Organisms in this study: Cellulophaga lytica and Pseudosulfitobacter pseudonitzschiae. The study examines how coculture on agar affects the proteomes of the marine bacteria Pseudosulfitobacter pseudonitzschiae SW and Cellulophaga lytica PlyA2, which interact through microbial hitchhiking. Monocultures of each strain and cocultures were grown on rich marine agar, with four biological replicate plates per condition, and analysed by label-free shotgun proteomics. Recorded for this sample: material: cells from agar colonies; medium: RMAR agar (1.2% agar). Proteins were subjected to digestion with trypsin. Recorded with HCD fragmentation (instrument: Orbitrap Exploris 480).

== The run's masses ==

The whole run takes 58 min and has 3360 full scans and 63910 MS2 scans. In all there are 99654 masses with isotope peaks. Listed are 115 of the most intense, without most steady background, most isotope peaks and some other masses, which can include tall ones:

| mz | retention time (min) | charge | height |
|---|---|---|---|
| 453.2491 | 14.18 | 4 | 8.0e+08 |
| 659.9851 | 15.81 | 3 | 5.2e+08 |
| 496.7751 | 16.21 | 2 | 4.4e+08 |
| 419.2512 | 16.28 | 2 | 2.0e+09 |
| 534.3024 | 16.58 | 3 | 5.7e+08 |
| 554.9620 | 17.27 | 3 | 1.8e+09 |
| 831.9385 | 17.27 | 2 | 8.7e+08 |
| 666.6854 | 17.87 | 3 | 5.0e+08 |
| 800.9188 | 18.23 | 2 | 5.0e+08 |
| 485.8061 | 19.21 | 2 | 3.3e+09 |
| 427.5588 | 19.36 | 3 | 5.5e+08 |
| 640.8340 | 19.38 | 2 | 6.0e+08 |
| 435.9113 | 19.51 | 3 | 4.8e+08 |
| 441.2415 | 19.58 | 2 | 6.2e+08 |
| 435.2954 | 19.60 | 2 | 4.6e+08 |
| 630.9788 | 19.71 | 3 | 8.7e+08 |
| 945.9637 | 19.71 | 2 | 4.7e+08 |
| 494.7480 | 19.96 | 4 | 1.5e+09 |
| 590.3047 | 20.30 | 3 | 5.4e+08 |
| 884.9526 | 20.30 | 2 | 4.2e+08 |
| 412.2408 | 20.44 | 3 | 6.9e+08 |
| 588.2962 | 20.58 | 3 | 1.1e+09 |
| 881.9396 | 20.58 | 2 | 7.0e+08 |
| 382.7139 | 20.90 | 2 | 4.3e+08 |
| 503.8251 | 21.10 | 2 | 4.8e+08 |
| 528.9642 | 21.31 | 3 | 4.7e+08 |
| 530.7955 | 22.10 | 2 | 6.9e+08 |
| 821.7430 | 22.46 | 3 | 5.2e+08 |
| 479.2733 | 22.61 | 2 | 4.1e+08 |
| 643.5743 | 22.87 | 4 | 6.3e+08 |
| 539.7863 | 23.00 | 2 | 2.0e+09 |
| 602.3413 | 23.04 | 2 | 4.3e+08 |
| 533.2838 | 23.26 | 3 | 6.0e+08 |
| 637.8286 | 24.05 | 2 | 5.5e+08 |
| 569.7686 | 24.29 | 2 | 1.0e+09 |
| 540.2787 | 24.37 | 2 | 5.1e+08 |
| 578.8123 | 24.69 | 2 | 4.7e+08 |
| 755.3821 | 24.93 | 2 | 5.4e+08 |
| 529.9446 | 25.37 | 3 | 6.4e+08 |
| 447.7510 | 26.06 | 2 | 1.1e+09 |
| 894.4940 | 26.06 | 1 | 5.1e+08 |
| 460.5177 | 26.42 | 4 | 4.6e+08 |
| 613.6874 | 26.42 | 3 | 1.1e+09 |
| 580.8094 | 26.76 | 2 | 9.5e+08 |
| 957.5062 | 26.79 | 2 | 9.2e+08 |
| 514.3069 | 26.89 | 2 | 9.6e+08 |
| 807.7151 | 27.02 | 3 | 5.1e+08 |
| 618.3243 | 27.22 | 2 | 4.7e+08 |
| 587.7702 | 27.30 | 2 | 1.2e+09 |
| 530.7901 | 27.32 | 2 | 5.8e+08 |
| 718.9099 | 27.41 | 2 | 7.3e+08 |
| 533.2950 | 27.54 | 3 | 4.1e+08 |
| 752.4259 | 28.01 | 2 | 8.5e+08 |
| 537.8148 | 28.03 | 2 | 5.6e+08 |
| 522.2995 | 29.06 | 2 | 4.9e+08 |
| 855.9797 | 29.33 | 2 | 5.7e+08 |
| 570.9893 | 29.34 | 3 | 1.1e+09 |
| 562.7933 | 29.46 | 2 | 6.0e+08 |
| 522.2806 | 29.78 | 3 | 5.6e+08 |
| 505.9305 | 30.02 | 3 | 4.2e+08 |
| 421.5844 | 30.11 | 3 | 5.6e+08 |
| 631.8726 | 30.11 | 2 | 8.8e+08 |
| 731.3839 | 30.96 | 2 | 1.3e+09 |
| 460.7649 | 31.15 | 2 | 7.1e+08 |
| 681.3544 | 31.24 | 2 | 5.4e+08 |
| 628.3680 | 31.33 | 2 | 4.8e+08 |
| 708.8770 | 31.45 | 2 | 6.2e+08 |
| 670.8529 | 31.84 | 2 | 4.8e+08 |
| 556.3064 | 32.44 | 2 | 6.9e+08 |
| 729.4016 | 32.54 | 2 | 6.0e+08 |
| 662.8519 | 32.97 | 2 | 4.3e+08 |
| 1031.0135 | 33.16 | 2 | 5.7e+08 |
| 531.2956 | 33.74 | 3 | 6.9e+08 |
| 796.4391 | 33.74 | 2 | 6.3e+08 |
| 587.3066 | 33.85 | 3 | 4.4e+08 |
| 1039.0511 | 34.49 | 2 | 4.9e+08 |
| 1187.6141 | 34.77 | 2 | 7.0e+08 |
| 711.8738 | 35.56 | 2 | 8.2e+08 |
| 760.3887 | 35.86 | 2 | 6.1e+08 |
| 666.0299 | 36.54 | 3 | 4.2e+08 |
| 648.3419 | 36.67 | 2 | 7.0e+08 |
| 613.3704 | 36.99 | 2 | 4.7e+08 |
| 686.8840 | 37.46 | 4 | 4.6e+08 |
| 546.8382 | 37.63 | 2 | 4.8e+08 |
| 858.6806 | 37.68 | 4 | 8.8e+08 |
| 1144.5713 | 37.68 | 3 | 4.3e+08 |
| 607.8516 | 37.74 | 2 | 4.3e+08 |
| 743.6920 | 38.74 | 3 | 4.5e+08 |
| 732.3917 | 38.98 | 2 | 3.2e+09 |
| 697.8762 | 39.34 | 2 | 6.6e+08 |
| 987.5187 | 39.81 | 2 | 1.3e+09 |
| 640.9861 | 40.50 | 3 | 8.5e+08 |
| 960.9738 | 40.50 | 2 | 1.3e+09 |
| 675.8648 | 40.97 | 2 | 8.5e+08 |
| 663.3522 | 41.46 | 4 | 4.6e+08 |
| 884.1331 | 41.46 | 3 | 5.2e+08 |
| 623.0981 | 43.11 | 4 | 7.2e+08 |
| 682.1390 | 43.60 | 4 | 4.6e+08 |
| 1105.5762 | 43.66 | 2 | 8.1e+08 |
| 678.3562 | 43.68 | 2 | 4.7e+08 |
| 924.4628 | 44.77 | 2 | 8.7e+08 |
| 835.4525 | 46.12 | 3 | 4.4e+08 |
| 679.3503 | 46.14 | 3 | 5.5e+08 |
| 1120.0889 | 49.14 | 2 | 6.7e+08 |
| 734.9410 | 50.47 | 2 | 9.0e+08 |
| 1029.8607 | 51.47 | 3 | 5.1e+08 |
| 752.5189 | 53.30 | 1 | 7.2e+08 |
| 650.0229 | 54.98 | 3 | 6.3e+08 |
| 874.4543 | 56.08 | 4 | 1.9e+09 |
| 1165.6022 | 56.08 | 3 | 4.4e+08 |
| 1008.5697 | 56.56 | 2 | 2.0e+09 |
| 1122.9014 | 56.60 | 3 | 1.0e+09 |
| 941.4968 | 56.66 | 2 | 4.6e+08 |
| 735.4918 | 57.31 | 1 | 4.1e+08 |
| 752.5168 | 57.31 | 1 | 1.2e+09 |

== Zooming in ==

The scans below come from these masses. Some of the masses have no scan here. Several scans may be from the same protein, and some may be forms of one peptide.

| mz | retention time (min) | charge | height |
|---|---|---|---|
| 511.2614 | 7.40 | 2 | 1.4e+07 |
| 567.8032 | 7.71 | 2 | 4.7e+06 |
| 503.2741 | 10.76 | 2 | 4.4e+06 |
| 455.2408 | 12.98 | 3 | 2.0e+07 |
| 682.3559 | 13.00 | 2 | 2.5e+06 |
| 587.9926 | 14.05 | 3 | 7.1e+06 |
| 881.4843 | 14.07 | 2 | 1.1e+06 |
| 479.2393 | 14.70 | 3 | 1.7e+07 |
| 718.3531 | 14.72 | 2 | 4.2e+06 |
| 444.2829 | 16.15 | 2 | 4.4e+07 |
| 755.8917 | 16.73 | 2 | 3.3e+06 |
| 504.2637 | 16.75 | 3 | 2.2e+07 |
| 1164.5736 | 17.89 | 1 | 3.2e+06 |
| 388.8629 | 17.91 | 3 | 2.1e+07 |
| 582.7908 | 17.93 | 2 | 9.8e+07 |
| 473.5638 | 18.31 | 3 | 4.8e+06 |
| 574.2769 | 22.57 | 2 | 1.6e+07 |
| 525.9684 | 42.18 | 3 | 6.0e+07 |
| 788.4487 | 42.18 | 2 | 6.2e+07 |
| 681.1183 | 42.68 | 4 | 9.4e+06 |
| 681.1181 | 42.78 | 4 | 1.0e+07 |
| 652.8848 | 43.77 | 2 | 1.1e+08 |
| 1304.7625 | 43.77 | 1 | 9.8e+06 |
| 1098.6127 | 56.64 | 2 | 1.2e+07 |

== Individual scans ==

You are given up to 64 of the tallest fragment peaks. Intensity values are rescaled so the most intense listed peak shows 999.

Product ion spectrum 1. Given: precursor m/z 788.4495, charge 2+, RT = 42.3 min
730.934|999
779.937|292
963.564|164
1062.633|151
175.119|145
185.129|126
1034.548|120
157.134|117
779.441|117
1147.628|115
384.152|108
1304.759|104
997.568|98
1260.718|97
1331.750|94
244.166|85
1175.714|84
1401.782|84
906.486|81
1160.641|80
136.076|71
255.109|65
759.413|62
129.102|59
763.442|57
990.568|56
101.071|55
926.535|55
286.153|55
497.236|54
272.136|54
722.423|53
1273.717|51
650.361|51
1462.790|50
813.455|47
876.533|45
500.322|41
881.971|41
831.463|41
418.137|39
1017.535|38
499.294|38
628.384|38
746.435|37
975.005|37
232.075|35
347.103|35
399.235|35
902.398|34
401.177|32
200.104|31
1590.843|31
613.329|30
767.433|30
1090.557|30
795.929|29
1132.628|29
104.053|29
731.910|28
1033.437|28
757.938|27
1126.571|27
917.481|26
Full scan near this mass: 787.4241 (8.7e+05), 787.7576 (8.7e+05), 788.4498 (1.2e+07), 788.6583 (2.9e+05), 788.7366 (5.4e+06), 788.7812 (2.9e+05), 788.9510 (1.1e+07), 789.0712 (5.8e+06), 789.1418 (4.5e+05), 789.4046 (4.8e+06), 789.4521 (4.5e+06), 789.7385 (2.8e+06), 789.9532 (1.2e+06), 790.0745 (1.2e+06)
Sequence: DREIVSLIAYLQR (firm, 99%)
Annotation:
ion	m/z
imm(Q)	101.071
imm(Y)	136.076
internal IA-CO	157.134
y1	175.119
internal IA	185.129
b2-NH3	255.109
b2	272.136
y2-NH3	286.153
b3-NH3	384.152
y3-NH3	399.235
b3	401.177
b4-NH3	497.236
b9++	499.294
b5	613.329
y5	650.361
y12-NH3++	722.423
y12++	730.934
y6	763.442
precursor-H2O++	779.441
precursor-NH3++	779.937
b7	813.455
y7	876.533
b8	926.535
y8	963.564
b9	997.568
y9	1062.633
b10	1160.641
y10	1175.714
b11	1273.717
y11	1304.759
b12	1401.782

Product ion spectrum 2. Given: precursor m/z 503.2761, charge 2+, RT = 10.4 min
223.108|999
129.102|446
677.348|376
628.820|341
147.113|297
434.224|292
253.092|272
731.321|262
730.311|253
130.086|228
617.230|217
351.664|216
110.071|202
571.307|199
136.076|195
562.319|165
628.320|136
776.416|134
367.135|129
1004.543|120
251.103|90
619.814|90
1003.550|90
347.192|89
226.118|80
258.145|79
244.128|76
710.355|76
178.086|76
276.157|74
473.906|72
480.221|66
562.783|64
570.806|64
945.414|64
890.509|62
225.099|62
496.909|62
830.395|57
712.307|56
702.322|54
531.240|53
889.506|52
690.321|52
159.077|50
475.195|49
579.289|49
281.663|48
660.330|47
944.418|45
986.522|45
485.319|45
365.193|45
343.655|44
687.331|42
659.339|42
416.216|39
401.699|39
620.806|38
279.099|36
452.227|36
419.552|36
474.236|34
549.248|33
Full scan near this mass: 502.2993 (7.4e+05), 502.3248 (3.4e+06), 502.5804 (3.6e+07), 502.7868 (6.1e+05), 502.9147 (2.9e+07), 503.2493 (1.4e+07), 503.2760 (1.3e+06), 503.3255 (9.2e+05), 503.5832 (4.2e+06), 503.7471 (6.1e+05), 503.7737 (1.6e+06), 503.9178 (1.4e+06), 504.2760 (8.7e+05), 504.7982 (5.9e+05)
Sequence: KADKMGVEK (speculative, 35%); or none of these (fair, 65%)
Annotation:
ion	m/z
y1-H2O	129.102
y1-NH3	130.086
y1	147.113
y2-H2O	258.145
y2	276.157
Probably co-isolated: SYDHNLVDKSAEK (3+, m/z 502.58): b2 251.103, y3 347.192, y4 434.224, y5 562.319, b5 617.230, y6 677.348, b6 730.311, y7 776.416

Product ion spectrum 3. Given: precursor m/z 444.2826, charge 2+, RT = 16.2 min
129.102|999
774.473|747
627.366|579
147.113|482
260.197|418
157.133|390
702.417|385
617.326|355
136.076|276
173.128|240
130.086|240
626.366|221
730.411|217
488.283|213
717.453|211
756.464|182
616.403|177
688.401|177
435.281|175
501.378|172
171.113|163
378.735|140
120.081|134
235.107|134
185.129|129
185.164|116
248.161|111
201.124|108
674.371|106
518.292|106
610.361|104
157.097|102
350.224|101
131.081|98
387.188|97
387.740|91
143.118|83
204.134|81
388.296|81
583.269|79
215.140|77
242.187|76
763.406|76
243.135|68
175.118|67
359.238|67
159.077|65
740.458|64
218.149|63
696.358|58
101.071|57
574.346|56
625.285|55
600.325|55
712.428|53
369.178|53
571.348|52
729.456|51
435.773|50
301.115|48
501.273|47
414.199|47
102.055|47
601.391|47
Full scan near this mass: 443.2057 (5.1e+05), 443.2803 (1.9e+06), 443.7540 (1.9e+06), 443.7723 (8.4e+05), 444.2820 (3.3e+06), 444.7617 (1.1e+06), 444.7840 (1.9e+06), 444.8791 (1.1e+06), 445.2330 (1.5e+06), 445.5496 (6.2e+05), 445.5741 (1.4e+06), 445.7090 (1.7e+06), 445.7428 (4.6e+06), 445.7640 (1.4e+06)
Sequence: LGTDIKIK (firm, 99%)
Annotation:
ion	m/z
y1-H2O	129.102
y1-NH3	130.086
a2	143.118
y1	147.113
b2	171.113
y2-H2O	242.187
y2	260.197
y6-H2O++	350.224
b4-H2O	369.178
y7-H2O++	378.735
b4	387.188
y7++	387.740
y3	388.296
precursor-H2O++	435.281
precursor-NH3++	435.773
y4	501.378
b6-H2O	610.361
y5	616.403
y6	717.453
y7-H2O	756.464
y7	774.473

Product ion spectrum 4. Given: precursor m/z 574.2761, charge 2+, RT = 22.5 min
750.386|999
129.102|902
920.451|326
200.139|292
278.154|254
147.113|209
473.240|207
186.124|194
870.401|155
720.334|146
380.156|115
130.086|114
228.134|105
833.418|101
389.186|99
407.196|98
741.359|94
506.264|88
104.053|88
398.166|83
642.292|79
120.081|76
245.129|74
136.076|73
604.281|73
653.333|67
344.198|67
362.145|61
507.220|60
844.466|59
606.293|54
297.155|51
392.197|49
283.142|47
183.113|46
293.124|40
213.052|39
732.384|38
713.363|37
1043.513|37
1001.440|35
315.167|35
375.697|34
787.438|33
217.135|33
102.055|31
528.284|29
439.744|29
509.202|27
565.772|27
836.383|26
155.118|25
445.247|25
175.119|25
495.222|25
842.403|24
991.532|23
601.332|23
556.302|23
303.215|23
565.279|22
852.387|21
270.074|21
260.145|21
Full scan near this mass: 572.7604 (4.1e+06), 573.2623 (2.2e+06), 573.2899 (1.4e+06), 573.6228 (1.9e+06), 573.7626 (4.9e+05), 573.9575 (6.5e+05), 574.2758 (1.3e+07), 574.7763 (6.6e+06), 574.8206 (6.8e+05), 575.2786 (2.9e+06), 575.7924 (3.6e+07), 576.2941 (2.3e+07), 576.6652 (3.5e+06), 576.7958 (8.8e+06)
Sequence: DN(-17.03)GKPFVEMK (fair, 75%); or none of these (speculative, 25%)
Annotation:
ion	m/z
imm(E)	102.055
imm(M)	104.053
imm(F)	120.081
y1-H2O	129.102
y1-NH3	130.086
y1	147.113
internal GK	186.124
b2	213.052
internal PF-CO	217.135
internal PF	245.129
y2-H2O	260.145
b3	270.074
y2	278.154
internal N(-17.03)GK	283.142
internal PFV	344.198
y6++	375.697
b4-H2O	380.156
y3-H2O	389.186
b4	398.166
y3	407.196
y7++	439.744
internal PFVE	473.240
b5	495.222
y4	506.264
internal PFVEM	604.281
b6	642.292
y5	653.333
a7	713.363
b7	741.359
y6	750.386
a8	842.403
b8-H2O	852.387
b8	870.401
b9	1001.440

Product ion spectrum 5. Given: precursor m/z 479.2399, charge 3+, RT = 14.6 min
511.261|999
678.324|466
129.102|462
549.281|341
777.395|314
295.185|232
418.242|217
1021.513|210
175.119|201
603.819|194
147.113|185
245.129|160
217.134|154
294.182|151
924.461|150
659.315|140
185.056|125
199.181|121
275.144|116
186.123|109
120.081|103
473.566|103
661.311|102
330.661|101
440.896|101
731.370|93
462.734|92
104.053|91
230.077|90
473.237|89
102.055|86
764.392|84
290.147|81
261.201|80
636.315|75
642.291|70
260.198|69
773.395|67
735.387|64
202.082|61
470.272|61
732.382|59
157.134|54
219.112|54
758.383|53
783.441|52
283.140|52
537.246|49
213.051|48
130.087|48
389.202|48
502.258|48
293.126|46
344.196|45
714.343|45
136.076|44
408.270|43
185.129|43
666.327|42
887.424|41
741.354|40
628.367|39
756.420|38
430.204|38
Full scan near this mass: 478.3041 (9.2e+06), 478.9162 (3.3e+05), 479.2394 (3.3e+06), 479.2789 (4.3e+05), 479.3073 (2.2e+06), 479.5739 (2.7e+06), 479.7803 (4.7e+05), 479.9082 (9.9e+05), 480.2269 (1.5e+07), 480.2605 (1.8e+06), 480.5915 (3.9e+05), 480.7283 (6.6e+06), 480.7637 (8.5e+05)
Sequence: DNGKPFVEMKDR (firm, 99%)
Annotation:
ion	m/z
imm(E)	102.055
imm(M)	104.053
imm(F)	120.081
y1	175.119
internal GK	186.123
a2	202.082
b2-NH3	213.051
internal PF-CO	217.134
b2	230.077
internal PF	245.129
y4++	275.144
y2	290.147
y5-H2O++	330.661
internal PFV	344.196
y6++	389.202
y3	418.242
y11+++	440.896
y7++	462.734
precursor-H2O+++	473.237
precursor-NH3+++	473.566
y8-H2O++	502.258
y8++	511.261
y4	549.281
y10++	603.819
b6-NH3	642.291
b6	659.315
y5	678.324
b7-NH3	741.354
b7	758.383
y6	777.395
b8	887.424
y7	924.461
y8	1021.513

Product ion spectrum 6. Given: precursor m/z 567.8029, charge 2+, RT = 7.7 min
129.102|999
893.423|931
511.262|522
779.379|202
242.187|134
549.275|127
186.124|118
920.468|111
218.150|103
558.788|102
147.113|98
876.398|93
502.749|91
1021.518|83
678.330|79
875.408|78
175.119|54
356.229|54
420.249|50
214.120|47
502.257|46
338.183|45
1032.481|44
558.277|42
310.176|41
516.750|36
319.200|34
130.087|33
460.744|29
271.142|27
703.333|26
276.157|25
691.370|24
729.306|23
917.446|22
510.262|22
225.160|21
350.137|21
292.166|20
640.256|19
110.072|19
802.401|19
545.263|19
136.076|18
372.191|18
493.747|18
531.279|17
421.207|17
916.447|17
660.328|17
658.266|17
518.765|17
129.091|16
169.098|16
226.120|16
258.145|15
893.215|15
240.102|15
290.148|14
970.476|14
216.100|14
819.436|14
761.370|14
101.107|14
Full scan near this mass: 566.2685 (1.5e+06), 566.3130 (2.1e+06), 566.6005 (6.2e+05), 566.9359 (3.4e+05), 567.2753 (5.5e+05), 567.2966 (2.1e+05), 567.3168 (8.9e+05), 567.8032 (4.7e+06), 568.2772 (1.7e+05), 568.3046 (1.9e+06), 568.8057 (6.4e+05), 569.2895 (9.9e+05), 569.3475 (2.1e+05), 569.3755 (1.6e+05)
Sequence: IKNTEETTAK (firm, 99%)
Annotation:
ion	m/z
imm(K)	101.107
y1-H2O	129.102
y1-NH3	130.087
y1	147.113
internal NT	216.100
y2	218.150
b2-NH3	225.160
b2	242.187
y3	319.200
b3	356.229
y4	420.249
y9-H2O++	502.257
y9-NH3++	502.749
y9++	511.262
y5-H2O	531.279
y6	678.330
y7-H2O	761.370
y7	779.379
y8-H2O	875.408
y8-NH3	876.398
y8	893.423
b9-H2O	970.476
y9	1021.518

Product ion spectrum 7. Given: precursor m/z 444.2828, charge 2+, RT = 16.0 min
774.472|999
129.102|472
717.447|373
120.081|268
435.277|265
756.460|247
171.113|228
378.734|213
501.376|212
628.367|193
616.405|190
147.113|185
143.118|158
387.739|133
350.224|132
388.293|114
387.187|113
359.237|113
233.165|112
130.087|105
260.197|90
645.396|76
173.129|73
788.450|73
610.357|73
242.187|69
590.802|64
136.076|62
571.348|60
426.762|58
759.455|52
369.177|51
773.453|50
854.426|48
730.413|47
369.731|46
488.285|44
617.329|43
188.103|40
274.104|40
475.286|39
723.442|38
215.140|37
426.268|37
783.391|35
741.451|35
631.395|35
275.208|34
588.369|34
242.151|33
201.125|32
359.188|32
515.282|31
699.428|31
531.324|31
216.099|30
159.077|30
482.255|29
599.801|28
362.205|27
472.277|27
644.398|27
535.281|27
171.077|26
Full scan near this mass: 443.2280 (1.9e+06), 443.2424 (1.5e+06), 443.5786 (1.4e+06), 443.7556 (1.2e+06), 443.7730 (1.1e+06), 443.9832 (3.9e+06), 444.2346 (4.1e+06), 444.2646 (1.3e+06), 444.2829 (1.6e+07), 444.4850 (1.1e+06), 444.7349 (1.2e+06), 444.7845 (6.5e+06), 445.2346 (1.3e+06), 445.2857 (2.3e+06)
Same precursor as scan 3 and at about the same time. The peaks in common include that scan's y1, y2, y3, y4, y5, y6, y7 and y7++.
Sequence: LGTDIKIK (firm, 99%)
Annotation:
ion	m/z
y1-H2O	129.102
y1-NH3	130.087
a2	143.118
y1	147.113
internal GT	159.077
b2	171.113
y2-H2O	242.187
y2	260.197
internal GTD	274.104
y6-H2O++	350.224
b4-H2O	369.177
y7-H2O++	378.734
b4	387.187
y7++	387.739
y3	388.293
precursor-H2O++	435.277
y4	501.376
b6-H2O	610.357
y5	616.405
b6	628.367
y6	717.447
b7-H2O	723.442
b7	741.451
y7-H2O	756.460
y7	774.472

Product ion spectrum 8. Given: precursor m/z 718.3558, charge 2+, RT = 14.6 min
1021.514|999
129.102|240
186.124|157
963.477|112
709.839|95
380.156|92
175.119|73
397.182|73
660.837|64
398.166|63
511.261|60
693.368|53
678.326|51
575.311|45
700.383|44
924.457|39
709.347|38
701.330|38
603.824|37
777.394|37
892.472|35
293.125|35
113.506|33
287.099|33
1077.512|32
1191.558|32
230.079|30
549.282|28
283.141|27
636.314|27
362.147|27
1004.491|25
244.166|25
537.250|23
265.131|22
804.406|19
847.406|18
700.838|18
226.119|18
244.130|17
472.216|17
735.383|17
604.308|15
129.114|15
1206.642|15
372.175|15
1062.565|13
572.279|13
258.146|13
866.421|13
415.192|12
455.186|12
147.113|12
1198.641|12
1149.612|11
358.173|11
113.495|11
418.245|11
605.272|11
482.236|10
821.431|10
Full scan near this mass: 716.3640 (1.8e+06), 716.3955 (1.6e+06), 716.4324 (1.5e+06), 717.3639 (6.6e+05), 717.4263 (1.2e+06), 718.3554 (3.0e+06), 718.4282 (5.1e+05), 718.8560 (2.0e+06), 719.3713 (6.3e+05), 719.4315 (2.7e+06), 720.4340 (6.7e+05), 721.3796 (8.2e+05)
The same neutral mass as scan 5, in a different charge state and at about the same time. Recurring here: scan 5's y3, y4, y5, y6, y7, y8, y8++ and y10++.
Sequence: DNGKPFVEMKDR (firm, 99%)
Annotation:
ion	m/z
imm(R)	129.114
y1	175.119
internal GK	186.124
b2	230.079
internal KD	244.130
b3	287.099
b4-H2O	397.182
b4-NH3	398.166
b4	415.192
y3	418.245
y8++	511.261
y4	549.282
y9++	575.311
y10++	603.824
y11++	660.837
y5	678.326
precursor-H2O++	709.347
precursor-NH3++	709.839
y6	777.394
y7	924.457
y8-NH3	1004.491
y8	1021.514
y9	1149.612
y10	1206.642

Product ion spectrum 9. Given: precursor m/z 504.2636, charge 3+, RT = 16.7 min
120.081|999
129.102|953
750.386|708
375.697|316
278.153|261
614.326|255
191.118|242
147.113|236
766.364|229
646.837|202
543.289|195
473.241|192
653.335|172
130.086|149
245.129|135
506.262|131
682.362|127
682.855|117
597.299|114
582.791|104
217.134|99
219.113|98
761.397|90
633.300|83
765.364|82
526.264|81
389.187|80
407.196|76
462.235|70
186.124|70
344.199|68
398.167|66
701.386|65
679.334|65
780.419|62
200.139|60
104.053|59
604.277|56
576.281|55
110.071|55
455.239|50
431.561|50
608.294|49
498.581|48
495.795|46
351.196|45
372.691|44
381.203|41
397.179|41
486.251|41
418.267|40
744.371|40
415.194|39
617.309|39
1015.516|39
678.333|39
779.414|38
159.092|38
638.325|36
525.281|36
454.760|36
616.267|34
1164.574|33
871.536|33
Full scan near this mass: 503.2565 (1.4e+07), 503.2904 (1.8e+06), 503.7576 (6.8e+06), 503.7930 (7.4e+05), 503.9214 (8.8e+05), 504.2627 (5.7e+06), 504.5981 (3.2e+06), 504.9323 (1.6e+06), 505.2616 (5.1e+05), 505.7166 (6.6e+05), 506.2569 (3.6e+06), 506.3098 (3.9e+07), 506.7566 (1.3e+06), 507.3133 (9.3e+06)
Sequence: FAKDNGKPFVEMK (firm, 99%)
Annotation:
ion	m/z
imm(M)	104.053
imm(F)	120.081
y1-H2O	129.102
y1-NH3	130.086
y1	147.113
internal GK	186.124
a2	191.118
internal AK	200.139
internal PF-CO	217.134
b2	219.113
internal PF	245.129
y2	278.153
internal PFV	344.199
b7-NH3++	372.691
y6++	375.697
b7++	381.203
y3-H2O	389.187
y3	407.196
internal KDNG	415.194
y11+++	431.561
y12+++	455.239
b4	462.235
internal PFVE	473.241
y4	506.262
y9++	525.281
b5	576.281
y10++	582.791
internal PFVEM	604.277
b6-NH3	616.267
b6	633.300
y11-NH3++	638.325
y11++	646.837
y5	653.335
y12++	682.362
b7-NH3	744.371
y6	750.386
b7	761.397
y10	1164.574

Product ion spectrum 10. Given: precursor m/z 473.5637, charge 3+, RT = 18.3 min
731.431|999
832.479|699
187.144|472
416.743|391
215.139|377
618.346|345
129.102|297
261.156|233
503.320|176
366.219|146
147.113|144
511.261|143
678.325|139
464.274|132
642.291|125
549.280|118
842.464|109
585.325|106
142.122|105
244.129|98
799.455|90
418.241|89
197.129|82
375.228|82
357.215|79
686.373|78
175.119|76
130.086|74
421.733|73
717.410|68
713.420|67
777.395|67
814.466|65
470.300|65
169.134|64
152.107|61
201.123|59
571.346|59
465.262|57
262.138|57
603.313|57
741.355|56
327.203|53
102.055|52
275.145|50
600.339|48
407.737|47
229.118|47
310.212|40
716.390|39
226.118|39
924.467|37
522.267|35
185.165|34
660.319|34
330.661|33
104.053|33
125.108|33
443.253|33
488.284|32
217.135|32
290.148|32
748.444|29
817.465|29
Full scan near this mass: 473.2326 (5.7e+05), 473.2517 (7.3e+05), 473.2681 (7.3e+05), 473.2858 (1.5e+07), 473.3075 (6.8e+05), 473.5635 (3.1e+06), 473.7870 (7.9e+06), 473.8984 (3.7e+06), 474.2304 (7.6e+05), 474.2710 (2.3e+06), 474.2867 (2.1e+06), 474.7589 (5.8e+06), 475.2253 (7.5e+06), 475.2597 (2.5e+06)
Sequence: DN(-17.03)GKPFVEMKDR (tentative, 40%); or none of these (tentative, 60%)
Annotation:
ion	m/z
imm(E)	102.055
imm(M)	104.053
y1	175.119
y4++	275.145
y2	290.148
y5-H2O++	330.661
y3	418.241
y8++	511.261
y4	549.280
b6	642.291
y5-H2O	660.319
y5	678.325
b7	741.355
y6	777.395
y7	924.467

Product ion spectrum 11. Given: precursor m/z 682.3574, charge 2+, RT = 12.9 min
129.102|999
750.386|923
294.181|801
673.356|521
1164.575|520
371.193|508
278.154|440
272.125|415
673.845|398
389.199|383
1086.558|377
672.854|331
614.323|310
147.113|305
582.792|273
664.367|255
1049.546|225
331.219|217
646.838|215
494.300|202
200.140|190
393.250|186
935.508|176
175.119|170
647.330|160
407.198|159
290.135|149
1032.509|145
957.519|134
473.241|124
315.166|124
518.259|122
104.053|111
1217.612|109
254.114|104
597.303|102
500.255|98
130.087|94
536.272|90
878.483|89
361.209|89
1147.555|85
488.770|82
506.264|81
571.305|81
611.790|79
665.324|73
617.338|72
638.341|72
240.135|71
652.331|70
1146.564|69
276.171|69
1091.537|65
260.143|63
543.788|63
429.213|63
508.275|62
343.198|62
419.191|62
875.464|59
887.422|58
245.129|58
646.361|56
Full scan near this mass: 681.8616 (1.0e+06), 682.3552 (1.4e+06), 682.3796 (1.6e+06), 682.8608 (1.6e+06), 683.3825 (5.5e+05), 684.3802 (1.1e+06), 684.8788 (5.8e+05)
Relative to scan 9, the neutral mass is about 147.07 Da lighter. Shared peaks include scan 9's y1, y2, y3, y4, y6, y10, y10++ and y11++. Moved by the same mass: scan 9's b4 to 315.166 (b3 here), b5 to 429.213 (b4 here), b7 to 614.323 (b6 here).
Sequence: AKDNGKPFVEMK (firm, 99%)
Annotation:
ion	m/z
imm(M)	104.053
y1-H2O	129.102
y1-NH3	130.087
y1	147.113
b2	200.140
internal PF	245.129
y2-H2O	260.143
y2	278.154
b3	315.166
y3	407.198
b4	429.213
internal PFVE	473.241
y4	506.264
b10++	543.788
y10++	582.792
b6-NH3	597.303
b6	614.323
y11++	646.838
precursor-H2O++	673.356
precursor-NH3++	673.845
y6	750.386
y7	878.483
y8	935.508
b9	957.519
y9-NH3	1032.509
y9	1049.546
b10	1086.558
y10-H2O	1146.564
y10-NH3	1147.555
y10	1164.575
b11	1217.612

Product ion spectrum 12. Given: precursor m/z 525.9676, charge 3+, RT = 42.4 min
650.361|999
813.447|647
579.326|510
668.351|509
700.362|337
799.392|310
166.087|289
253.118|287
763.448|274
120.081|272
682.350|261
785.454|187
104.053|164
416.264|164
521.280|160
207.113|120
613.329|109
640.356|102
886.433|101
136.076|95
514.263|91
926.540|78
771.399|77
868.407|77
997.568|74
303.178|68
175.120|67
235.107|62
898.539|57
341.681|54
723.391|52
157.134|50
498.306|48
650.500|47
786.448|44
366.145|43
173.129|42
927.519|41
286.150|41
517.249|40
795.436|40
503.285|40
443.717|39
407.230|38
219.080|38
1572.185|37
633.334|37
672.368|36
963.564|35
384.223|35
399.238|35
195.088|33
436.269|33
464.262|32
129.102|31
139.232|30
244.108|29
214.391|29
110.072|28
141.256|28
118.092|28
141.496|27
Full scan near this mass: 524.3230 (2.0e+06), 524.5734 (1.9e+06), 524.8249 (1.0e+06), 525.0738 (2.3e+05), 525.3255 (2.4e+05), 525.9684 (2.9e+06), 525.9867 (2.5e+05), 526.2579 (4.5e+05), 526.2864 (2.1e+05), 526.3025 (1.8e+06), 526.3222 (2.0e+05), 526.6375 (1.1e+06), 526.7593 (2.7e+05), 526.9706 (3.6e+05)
The same neutral mass as scan 1, in a different charge state and at about the same time. The peaks in common include that scan's b5, b7, b8, b9, y1, y5, y6 and y8.
Sequence: DREIVSLIAYLQR (firm, 99%)
Annotation:
ion	m/z
imm(Y)	136.076
y1	175.120
internal AY-CO	207.113
internal AY	235.107
y2-NH3	286.150
y2	303.178
b6-H2O++	341.681
y3-NH3	399.238
b7++	407.230
y3	416.264
internal REIV	498.306
b4	514.263
y4	579.326
b5	613.329
y5-NH3	633.334
y5	650.361
a6	672.368
b6-H2O	682.350
b6	700.362
y6	763.448
a7	785.454
b7-H2O	795.436
b7	813.447
a8	898.539
b8	926.540
y8	963.564
b9	997.568

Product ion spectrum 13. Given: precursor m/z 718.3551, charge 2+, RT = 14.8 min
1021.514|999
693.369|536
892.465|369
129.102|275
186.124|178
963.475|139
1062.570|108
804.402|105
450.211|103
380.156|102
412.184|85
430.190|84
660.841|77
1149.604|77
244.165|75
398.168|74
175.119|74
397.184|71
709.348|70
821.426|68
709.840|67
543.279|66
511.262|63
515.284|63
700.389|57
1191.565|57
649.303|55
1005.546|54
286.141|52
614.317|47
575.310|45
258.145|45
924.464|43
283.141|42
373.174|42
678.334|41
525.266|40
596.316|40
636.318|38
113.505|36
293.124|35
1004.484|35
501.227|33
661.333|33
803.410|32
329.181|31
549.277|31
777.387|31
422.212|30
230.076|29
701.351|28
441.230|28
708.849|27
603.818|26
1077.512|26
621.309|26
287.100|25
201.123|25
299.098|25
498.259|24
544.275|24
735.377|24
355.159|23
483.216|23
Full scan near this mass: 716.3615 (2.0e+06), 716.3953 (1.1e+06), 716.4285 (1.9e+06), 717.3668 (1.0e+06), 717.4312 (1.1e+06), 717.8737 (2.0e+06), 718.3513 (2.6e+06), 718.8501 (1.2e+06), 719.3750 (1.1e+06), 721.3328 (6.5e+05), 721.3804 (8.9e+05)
The same precursor as scan 8 and at about the same time. Shared peaks include that scan's y6, y7, y8, y8++, y9, y9++, y10++ and y11++.
Sequence: DNGKPFVEMKDR (firm, 99%)
Annotation:
ion	m/z
y1	175.119
b2	230.076
b3	287.100
b4-H2O	397.184
b4-NH3	398.168
b9-NH3++	501.227
y8++	511.262
y4	549.277
y9++	575.310
y10++	603.818
y11++	660.841
y5	678.334
precursor-H2O++	709.348
precursor-NH3++	709.840
y6	777.387
y7	924.464
y8-NH3	1004.484
y8	1021.514
y9	1149.604
Probably co-isolated: GDLSGIAQPSAGHPK (2+, m/z 717.87): y2 244.165, b3 286.141, b4 373.174, b5 430.190, b6 543.279, y6 596.316, b7 614.317, y7 693.369, y8 821.426, y9 892.465, y10 1005.546, y11 1062.570

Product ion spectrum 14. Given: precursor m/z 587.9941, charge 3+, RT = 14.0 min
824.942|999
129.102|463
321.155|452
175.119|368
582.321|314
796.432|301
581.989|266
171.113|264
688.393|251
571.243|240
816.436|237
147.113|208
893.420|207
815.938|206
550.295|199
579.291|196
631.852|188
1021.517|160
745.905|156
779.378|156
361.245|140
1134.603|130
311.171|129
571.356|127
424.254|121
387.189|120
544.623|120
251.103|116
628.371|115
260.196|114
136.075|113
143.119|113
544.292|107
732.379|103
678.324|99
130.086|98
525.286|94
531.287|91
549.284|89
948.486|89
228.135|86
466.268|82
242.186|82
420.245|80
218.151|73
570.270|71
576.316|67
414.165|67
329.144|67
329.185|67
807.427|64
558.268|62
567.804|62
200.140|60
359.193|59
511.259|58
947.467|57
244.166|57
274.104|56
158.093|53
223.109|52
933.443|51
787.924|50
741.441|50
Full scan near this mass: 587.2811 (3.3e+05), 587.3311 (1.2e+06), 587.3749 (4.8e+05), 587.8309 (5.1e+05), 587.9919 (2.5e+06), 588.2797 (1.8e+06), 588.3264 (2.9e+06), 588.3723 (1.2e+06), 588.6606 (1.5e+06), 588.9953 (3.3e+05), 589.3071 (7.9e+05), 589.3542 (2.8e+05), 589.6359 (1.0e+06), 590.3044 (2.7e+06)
Against scan 6, this peptide measures about 627.37 Da heavier. Shared peaks include scan 6's y1, y2, y4, y6, y7, y8, y9 and y9++.
Sequence: LGTDIKIKNTEETTAK (firm, 99%)
Annotation:
ion	m/z
y1-H2O	129.102
y1-NH3	130.086
a2	143.119
y1	147.113
b2	171.113
y2-H2O	200.140
y2	218.151
internal IK	242.186
a3	244.166
internal GTD	274.104
a4	359.193
b4	387.189
y4	420.245
y9++	511.259
y14+++	531.287
y5	549.284
y15+++	550.295
y10++	567.804
precursor-H2O+++	581.989
precursor-NH3+++	582.321
b6	628.371
y11++	631.852
y6	678.324
y12++	688.393
y13++	745.905
y7	779.378
y14-NH3++	787.924
y14++	796.432
y15-H2O++	815.938
y15-NH3++	816.436
y15++	824.942
y8	893.420
y9	1021.517
y10	1134.603

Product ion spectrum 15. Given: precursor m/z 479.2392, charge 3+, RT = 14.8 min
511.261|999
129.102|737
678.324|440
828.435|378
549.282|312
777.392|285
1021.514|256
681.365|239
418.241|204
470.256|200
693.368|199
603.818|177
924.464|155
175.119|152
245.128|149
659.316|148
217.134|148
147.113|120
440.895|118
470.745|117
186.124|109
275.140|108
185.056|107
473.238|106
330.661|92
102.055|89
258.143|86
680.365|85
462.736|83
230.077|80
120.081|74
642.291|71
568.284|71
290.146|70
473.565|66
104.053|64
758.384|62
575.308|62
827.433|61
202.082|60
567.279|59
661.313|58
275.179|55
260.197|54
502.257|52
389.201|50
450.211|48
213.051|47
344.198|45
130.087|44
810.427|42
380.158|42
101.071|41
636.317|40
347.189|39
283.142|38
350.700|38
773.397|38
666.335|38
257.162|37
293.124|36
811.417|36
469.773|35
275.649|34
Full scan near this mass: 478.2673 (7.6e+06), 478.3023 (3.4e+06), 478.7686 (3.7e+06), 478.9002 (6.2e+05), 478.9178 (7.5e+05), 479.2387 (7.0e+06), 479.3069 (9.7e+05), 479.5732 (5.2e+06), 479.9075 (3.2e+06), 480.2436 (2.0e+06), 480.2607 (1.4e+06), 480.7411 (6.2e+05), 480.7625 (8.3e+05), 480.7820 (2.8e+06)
The same neutral mass as scan 13, at another charge and at about the same time. The peaks in common include scan 13's y4, y5, y6, y7, y8, y8++, y9++ and y10++.
Sequence: DNGKPFVEMKDR (firm, 99%)
Annotation:
ion	m/z
imm(E)	102.055
imm(M)	104.053
imm(F)	120.081
y1	175.119
internal GK	186.124
a2	202.082
b2-NH3	213.051
internal PF-CO	217.134
b2	230.077
internal PF	245.128
y2	290.146
y5-H2O++	330.661
internal PFV	344.198
y6++	389.201
y3	418.241
y11+++	440.895
y7++	462.736
precursor-H2O+++	473.238
precursor-NH3+++	473.565
y8-H2O++	502.257
y8++	511.261
y4	549.282
y9++	575.308
y10++	603.818
b6-NH3	642.291
b6	659.316
y5	678.324
b7	758.384
y6	777.392
y7	924.464
y8	1021.514
Probably co-isolated: KFLYEQK (2+, m/z 478.27): y1 147.113, y4 567.279, y5 680.365, b5 681.365, y6 827.433

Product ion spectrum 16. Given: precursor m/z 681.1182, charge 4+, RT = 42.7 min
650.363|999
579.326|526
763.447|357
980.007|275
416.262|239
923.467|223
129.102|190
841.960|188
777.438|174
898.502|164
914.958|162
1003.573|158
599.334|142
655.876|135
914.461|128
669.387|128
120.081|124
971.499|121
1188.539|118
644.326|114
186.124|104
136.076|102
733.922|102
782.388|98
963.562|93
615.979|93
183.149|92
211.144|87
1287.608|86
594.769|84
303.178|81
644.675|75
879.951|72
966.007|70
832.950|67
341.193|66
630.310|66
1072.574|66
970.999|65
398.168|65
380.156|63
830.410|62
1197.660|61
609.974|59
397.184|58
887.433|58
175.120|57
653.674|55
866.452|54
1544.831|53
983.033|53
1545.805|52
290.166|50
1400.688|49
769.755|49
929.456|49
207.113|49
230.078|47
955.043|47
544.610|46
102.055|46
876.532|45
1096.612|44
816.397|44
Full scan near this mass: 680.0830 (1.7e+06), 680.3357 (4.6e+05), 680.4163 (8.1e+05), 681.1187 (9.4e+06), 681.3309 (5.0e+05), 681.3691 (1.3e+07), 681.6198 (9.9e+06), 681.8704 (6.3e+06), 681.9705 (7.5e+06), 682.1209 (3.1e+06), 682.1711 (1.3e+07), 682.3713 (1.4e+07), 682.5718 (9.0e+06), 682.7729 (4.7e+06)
Against scan 1, this peptide measures about 1145.56 Da heavier. Recurring here: scan 1's y1, y5, y6, y7 and y8.
Sequence: DNGKPFVEMKDREIVSLIAYLQR (firm, 99%)
Annotation:
ion	m/z
imm(E)	102.055
imm(F)	120.081
imm(Y)	136.076
y1	175.120
internal GK	186.124
b2	230.078
y4++	290.166
y2	303.178
b4-H2O	397.184
b4-NH3	398.168
y3	416.262
y4	579.326
b16+++	615.979
y5	650.363
b17+++	653.674
y6	763.447
y19+++	769.755
b14++	830.410
y7	876.532
b15++	879.951
b8	887.433
b16-H2O++	914.461
b16-NH3++	914.958
b16++	923.467
y8	963.562
b17-H2O++	970.999
b17-NH3++	971.499
b17++	980.007
Probably co-isolated: LGIHTEMFSDGVLPLIESGVITGEDKVVKHGK (5+, m/z 681.97): y3 341.193, b7 782.388, b8 929.456, y10 1096.612, b11 1188.539, y11 1197.660, b12 1287.608, b13 1400.688

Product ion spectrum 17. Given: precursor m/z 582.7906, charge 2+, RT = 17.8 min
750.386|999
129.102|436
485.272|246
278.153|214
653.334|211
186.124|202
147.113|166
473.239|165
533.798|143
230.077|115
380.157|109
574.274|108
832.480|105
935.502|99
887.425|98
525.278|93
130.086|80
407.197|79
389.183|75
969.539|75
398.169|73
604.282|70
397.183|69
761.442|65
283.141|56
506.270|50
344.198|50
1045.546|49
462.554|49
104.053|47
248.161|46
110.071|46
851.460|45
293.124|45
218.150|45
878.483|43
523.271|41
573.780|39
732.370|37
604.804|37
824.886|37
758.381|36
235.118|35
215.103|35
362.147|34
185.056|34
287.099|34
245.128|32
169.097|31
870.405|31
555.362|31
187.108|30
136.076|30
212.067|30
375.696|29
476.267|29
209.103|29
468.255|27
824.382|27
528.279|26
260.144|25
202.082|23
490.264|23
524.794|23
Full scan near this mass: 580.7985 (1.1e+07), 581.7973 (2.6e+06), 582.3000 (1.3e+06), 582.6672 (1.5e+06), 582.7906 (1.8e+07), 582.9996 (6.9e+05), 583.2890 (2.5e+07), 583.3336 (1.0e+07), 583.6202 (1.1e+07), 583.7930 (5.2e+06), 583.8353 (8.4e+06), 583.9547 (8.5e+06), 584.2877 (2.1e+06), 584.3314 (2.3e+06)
Compared with scan 11, this peptide measures about 199.13 Da lighter. Shared peaks include scan 11's y1, y2, y3, y6, y7 and y8. Shifted by that mass: that scan's b4 to 230.077 (b2 here), b9 to 758.381 (b7 here), b10 to 887.425 (b8 here).
Sequence: DNGKPFVEMK (firm, 99%)
Annotation:
ion	m/z
imm(M)	104.053
y1-H2O	129.102
y1-NH3	130.086
y1	147.113
internal GK	186.124
a2	202.082
b2-H2O	212.067
b2	230.077
internal PF	245.128
y2-H2O	260.144
y2	278.153
b3	287.099
internal PFV	344.198
y6++	375.696
y3-H2O	389.183
b4-H2O	397.183
b4-NH3	398.169
y3	407.197
y8++	468.255
internal PFVE	473.239
y9++	525.278
precursor-H2O++	573.780
precursor-NH3++	574.274
internal PFVEM	604.282
y5	653.334
y6-H2O	732.370
y6	750.386
b7	758.381
b8-NH3	870.405
y7	878.483
b8	887.425
y8	935.502

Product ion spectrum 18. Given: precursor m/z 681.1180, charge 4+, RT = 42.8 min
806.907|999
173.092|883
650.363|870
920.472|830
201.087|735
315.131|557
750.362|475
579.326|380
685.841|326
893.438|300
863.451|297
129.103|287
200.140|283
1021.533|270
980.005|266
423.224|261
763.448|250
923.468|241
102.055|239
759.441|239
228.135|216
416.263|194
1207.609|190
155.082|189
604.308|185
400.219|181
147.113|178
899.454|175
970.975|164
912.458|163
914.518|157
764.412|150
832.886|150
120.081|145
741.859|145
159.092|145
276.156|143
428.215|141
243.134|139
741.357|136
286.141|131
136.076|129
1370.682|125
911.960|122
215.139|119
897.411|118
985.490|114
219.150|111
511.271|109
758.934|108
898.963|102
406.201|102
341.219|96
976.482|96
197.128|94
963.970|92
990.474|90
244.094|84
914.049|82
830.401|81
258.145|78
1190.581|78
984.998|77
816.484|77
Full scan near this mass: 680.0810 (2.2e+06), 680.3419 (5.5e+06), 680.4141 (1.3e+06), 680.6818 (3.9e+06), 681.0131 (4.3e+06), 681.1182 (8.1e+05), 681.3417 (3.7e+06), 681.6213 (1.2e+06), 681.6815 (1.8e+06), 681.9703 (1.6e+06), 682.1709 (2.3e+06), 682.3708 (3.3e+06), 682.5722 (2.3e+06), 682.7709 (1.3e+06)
The same precursor as scan 16 and at about the same time. Recurring here: that scan's b16++, b17++, y3, y4, y5 and y6.
Sequence: DNGKPFVEMKDREIVSLIAYLQR (good, 90%)
Annotation:
ion	m/z
imm(E)	102.055
imm(F)	120.081
imm(Y)	136.076
y3	416.263
y4	579.326
y5	650.363
b7-NH3	741.357
y6	763.448
b16++	923.468
b17++	980.005

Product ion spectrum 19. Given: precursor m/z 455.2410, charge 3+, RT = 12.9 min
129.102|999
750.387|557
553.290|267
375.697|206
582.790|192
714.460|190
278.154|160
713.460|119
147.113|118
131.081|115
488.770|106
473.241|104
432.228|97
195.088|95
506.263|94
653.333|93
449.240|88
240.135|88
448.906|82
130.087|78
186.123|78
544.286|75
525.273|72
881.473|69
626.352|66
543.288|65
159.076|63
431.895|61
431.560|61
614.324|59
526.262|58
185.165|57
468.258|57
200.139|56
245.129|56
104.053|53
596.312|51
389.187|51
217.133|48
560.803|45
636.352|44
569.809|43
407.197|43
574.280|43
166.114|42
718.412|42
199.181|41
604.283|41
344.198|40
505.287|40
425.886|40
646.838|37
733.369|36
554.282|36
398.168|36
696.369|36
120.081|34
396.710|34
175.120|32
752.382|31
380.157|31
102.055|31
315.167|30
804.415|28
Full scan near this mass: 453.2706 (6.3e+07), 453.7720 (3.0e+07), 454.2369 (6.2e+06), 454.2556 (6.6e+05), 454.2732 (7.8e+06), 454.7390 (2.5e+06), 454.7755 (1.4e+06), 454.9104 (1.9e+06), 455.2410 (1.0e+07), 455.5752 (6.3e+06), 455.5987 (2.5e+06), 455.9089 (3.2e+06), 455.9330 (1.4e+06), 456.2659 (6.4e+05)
The same neutral mass as scan 11, in a different charge state and at about the same time. Shared peaks include scan 11's b6, y1, y2, y3, y4, y6, y10++ and y11++.
Sequence: AKDNGKPFVEMK (firm, 99%)
Annotation:
ion	m/z
imm(E)	102.055
imm(M)	104.053
imm(F)	120.081
y1-H2O	129.102
y1-NH3	130.087
y1	147.113
b2	200.139
y2	278.154
b3	315.167
internal PFV	344.198
y6++	375.697
y3-H2O	389.187
y3	407.197
y11+++	431.560
y11+++ M+1	431.895
precursor-H2O+++	449.240
y8++	468.258
internal PFVE	473.241
y4	506.263
y9++	525.273
y10-NH3++	574.280
y10++	582.790
b6-H2O	596.312
internal PFVEM	604.283
b6	614.324
y11++	646.838
y5	653.333
y6-NH3	733.369
y6	750.387

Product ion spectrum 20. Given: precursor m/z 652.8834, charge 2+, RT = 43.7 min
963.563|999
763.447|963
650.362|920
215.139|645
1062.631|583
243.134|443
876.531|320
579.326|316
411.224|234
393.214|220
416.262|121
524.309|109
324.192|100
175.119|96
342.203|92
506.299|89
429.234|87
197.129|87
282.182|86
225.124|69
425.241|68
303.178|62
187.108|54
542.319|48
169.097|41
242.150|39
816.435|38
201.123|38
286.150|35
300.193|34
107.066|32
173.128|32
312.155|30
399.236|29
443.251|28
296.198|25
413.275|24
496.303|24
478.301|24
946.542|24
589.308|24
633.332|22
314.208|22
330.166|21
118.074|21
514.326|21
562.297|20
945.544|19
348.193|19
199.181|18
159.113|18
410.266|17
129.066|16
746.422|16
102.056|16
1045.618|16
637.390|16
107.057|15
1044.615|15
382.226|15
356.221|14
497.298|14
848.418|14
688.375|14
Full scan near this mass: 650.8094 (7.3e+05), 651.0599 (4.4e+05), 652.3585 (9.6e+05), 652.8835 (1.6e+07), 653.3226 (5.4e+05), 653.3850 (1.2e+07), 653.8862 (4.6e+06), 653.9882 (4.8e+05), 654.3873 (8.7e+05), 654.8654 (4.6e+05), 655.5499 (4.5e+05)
Against scan 12, this peptide measures about 271.13 Da lighter. Shared peaks include that scan's y1, y2, y3, y4, y5, y6 and y8. Moved by the same mass: scan 12's b4 to 243.134 (b2 here), b5 to 342.203 (b3 here), b6 to 429.234 (b4 here), b7 to 542.319 (b5 here).
Sequence: EIVSLIAYLQR (firm, 99%)
Annotation:
ion	m/z
a1	102.056
internal VS-CO	159.113
internal VS-H2O	169.097
internal SL-CO	173.128
y1	175.119
internal VS	187.108
internal SL	201.123
a2	215.139
b2-H2O	225.124
internal LQ	242.150
b2	243.134
internal IVS-H2O	282.182
y2-NH3	286.150
internal IVS	300.193
y2	303.178
a3	314.208
b3-H2O	324.192
b3	342.203
internal IAY	348.193
y6++	382.226
y3-NH3	399.236
b4-H2O	411.224
internal IVSL	413.275
y3	416.262
b4	429.234
a5	514.326
b5-H2O	524.309
b5	542.319
y4-NH3	562.297
y4	579.326
y5-NH3	633.332
b6-H2O	637.390
y5	650.362
y6-NH3	746.422
y6	763.447
y7	876.531
y8-H2O	945.544
y8-NH3	946.542
y8	963.563
y9-H2O	1044.615
y9-H2O M+1	1045.618
y9	1062.631

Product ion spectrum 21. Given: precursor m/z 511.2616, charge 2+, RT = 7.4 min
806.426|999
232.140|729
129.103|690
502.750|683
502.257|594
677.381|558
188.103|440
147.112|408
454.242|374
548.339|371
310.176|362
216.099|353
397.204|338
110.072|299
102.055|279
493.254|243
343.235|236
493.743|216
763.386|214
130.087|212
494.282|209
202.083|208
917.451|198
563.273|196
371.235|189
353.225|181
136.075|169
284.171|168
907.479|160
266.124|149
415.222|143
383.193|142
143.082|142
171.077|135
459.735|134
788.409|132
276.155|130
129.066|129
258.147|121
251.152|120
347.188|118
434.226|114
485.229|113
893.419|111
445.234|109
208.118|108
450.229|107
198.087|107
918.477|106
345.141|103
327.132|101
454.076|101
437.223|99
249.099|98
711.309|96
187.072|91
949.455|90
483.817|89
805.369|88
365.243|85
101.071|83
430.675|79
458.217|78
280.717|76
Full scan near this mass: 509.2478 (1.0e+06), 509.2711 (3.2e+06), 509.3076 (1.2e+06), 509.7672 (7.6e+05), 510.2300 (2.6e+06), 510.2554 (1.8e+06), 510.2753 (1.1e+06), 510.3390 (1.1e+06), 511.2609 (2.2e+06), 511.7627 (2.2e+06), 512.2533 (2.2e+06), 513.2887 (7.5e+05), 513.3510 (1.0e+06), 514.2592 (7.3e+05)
Sequence: NTEETTAKK (firm, 99%)
Annotation:
ion	m/z
imm(E)	102.055
y1-H2O	129.103
y1-NH3	130.087
y1	147.112
a2	188.103
b2-H2O	198.087
b2	216.099
b3-H2O	327.132
b3	345.141
y8-H2O++	445.234
y8++	454.242
precursor-H2O++	502.257
precursor-NH3++	502.750
y5	548.339
y6	677.381
y7-H2O	788.409
y7	806.426
y8	907.479

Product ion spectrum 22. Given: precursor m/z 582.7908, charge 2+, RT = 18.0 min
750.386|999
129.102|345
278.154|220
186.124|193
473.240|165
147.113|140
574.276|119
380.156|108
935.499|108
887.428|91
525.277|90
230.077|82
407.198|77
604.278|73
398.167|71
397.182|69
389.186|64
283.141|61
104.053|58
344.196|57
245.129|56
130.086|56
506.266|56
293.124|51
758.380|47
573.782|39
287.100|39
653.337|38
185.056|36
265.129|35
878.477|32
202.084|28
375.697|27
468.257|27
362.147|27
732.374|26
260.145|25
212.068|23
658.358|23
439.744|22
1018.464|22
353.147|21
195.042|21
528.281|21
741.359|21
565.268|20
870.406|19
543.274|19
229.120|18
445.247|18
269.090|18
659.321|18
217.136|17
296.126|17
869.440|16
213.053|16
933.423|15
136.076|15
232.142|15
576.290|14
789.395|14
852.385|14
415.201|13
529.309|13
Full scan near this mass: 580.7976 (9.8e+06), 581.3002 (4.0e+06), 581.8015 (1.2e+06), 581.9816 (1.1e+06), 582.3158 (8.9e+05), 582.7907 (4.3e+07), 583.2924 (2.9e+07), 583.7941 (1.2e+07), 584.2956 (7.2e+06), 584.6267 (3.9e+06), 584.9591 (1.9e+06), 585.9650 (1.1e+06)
The same precursor as scan 17 and at about the same time. Shared peaks include scan 17's y3, y5, y6, y6++, y7, y8, y8++ and y9++.
Sequence: DNGKPFVEMK (firm, 99%)
Annotation:
ion	m/z
imm(M)	104.053
y1-H2O	129.102
y1-NH3	130.086
y1	147.113
internal GK	186.124
a2	202.084
b2-H2O	212.068
b2-NH3	213.053
internal PF-CO	217.136
internal VE	229.120
b2	230.077
internal PF	245.129
y2-H2O	260.145
b3-H2O	269.090
y2	278.154
b3	287.100
internal PFV	344.196
y6++	375.697
y3-H2O	389.186
b4-H2O	397.182
b4-NH3	398.167
y3	407.198
b4	415.201
y7++	439.744
y8++	468.257
internal PFVE	473.240
y4	506.266
y9++	525.277
precursor-H2O++	573.782
precursor-NH3++	574.276
internal PFVEM	604.278
y5	653.337
b6	659.321
y6-H2O	732.374
b7-NH3	741.359
y6	750.386
b7	758.380
b8-NH3	870.406
y7	878.477
b8	887.428
y8	935.499
b9	1018.464

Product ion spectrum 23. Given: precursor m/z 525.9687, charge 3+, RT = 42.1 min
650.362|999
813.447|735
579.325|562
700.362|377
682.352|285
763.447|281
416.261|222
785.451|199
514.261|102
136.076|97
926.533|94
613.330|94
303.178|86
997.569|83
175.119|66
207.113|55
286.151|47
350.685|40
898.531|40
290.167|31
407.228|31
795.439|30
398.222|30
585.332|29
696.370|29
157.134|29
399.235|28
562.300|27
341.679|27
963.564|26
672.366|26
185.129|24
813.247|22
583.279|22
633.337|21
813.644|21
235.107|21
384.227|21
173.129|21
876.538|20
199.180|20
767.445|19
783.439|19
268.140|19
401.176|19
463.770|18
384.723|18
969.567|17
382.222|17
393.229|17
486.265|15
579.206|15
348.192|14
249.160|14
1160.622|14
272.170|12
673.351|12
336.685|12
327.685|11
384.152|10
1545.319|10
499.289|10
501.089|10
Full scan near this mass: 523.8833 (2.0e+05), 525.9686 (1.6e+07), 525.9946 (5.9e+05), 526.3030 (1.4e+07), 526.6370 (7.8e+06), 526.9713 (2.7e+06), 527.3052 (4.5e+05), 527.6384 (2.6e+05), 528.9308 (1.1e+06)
Same neutral mass as scan 1, in a different charge state and at about the same time. Shared peaks include scan 1's b9, b9++, b10, y1, y5, y6, y7 and y8.
Sequence: DREIVSLIAYLQR (firm, 99%)
Annotation:
ion	m/z
imm(Y)	136.076
internal IA-CO	157.134
y1	175.119
internal IA	185.129
internal AY-CO	207.113
internal AY	235.107
y2-NH3	286.151
y4++	290.167
y2	303.178
b6-H2O++	341.679
internal IAY	348.192
b6++	350.685
y6++	382.222
b3-NH3	384.152
b7-H2O++	398.222
y3-NH3	399.235
b3	401.176
b7++	407.228
y3	416.261
b8++	463.770
a4	486.265
b9++	499.289
b4	514.261
y4-NH3	562.300
y4	579.325
a5	585.332
b5	613.330
y5-NH3	633.337
y5	650.362
a6	672.366
b6-H2O	682.352
b6	700.362
y6	763.447
a7	785.451
b7-H2O	795.439
b7	813.447
y7	876.538
a8	898.531
b8	926.533
y8	963.564
a9	969.567
b9	997.569
b10	1160.622

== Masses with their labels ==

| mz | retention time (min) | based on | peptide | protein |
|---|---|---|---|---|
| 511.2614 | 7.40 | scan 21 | NTEETTAKK | cytochrome-c oxidase (F0RE97) |
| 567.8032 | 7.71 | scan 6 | IKNTEETTAK | cytochrome-c oxidase (F0RE97) |
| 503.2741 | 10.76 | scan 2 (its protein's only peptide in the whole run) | KADKMGVEK (only a guess) | D-3-phosphoglycerate dehydrogenase (A0A073J3F3), if the peptide is right (rests on one peptide) |
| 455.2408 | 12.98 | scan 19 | AKDNGKPFVEMK | cytochrome-c oxidase (F0RE97) |
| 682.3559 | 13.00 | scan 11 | AKDNGKPFVEMK | cytochrome-c oxidase (F0RE97) |
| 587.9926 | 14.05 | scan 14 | LGTDIKIKNTEETTAK | cytochrome-c oxidase (F0RE97) |
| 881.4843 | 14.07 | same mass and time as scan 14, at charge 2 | LGTDIKIKNTEETTAK | cytochrome-c oxidase (F0RE97) |
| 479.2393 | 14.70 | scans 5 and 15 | DNGKPFVEMKDR | cytochrome-c oxidase (F0RE97) |
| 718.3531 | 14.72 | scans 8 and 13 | DNGKPFVEMKDR | cytochrome-c oxidase (F0RE97) |
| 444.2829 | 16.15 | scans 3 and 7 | LGTDIKIK | cytochrome-c oxidase (F0RE97) |
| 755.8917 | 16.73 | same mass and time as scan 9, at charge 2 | FAKDNGKPFVEMK | cytochrome-c oxidase (F0RE97) |
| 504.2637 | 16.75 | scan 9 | FAKDNGKPFVEMK | cytochrome-c oxidase (F0RE97) |
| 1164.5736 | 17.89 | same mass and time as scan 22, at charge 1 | DNGKPFVEMK | cytochrome-c oxidase (F0RE97) |
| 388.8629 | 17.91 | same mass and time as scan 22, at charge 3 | DNGKPFVEMK | cytochrome-c oxidase (F0RE97) |
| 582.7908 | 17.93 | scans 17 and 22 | DNGKPFVEMK | cytochrome-c oxidase (F0RE97) |
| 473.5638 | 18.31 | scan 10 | DN(-17.03)GKPFVEMKDR (only a guess) | cytochrome-c oxidase (F0RE97), if the peptide is right |
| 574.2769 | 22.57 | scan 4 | DN(-17.03)GKPFVEMK (uncertain) | cytochrome-c oxidase (F0RE97), if the peptide is right |
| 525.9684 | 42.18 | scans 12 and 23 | DREIVSLIAYLQR | cytochrome-c oxidase (F0RE97) |
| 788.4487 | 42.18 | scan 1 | DREIVSLIAYLQR | cytochrome-c oxidase (F0RE97) |
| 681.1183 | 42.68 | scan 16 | DNGKPFVEMKDREIVSLIAYLQR | cytochrome-c oxidase (F0RE97) |
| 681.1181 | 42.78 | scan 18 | DNGKPFVEMKDREIVSLIAYLQR | cytochrome-c oxidase (F0RE97) |
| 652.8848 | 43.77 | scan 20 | EIVSLIAYLQR | cytochrome-c oxidase (F0RE97) |
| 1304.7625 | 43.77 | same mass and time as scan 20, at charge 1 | EIVSLIAYLQR | cytochrome-c oxidase (F0RE97) |
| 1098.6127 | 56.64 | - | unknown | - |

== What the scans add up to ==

- Scans 1, 3, 5, 6, 7, 8, 9, 11, 12, 13, 14, 15, 16, 17, 18, 19, 20, 21, 22 and 23: 11 peptides of cytochrome-c oxidase (Celly_2050, F0RE97). These scans cover residues 690-732 of its 732 residues. Scans 4 and 10 may belong here too.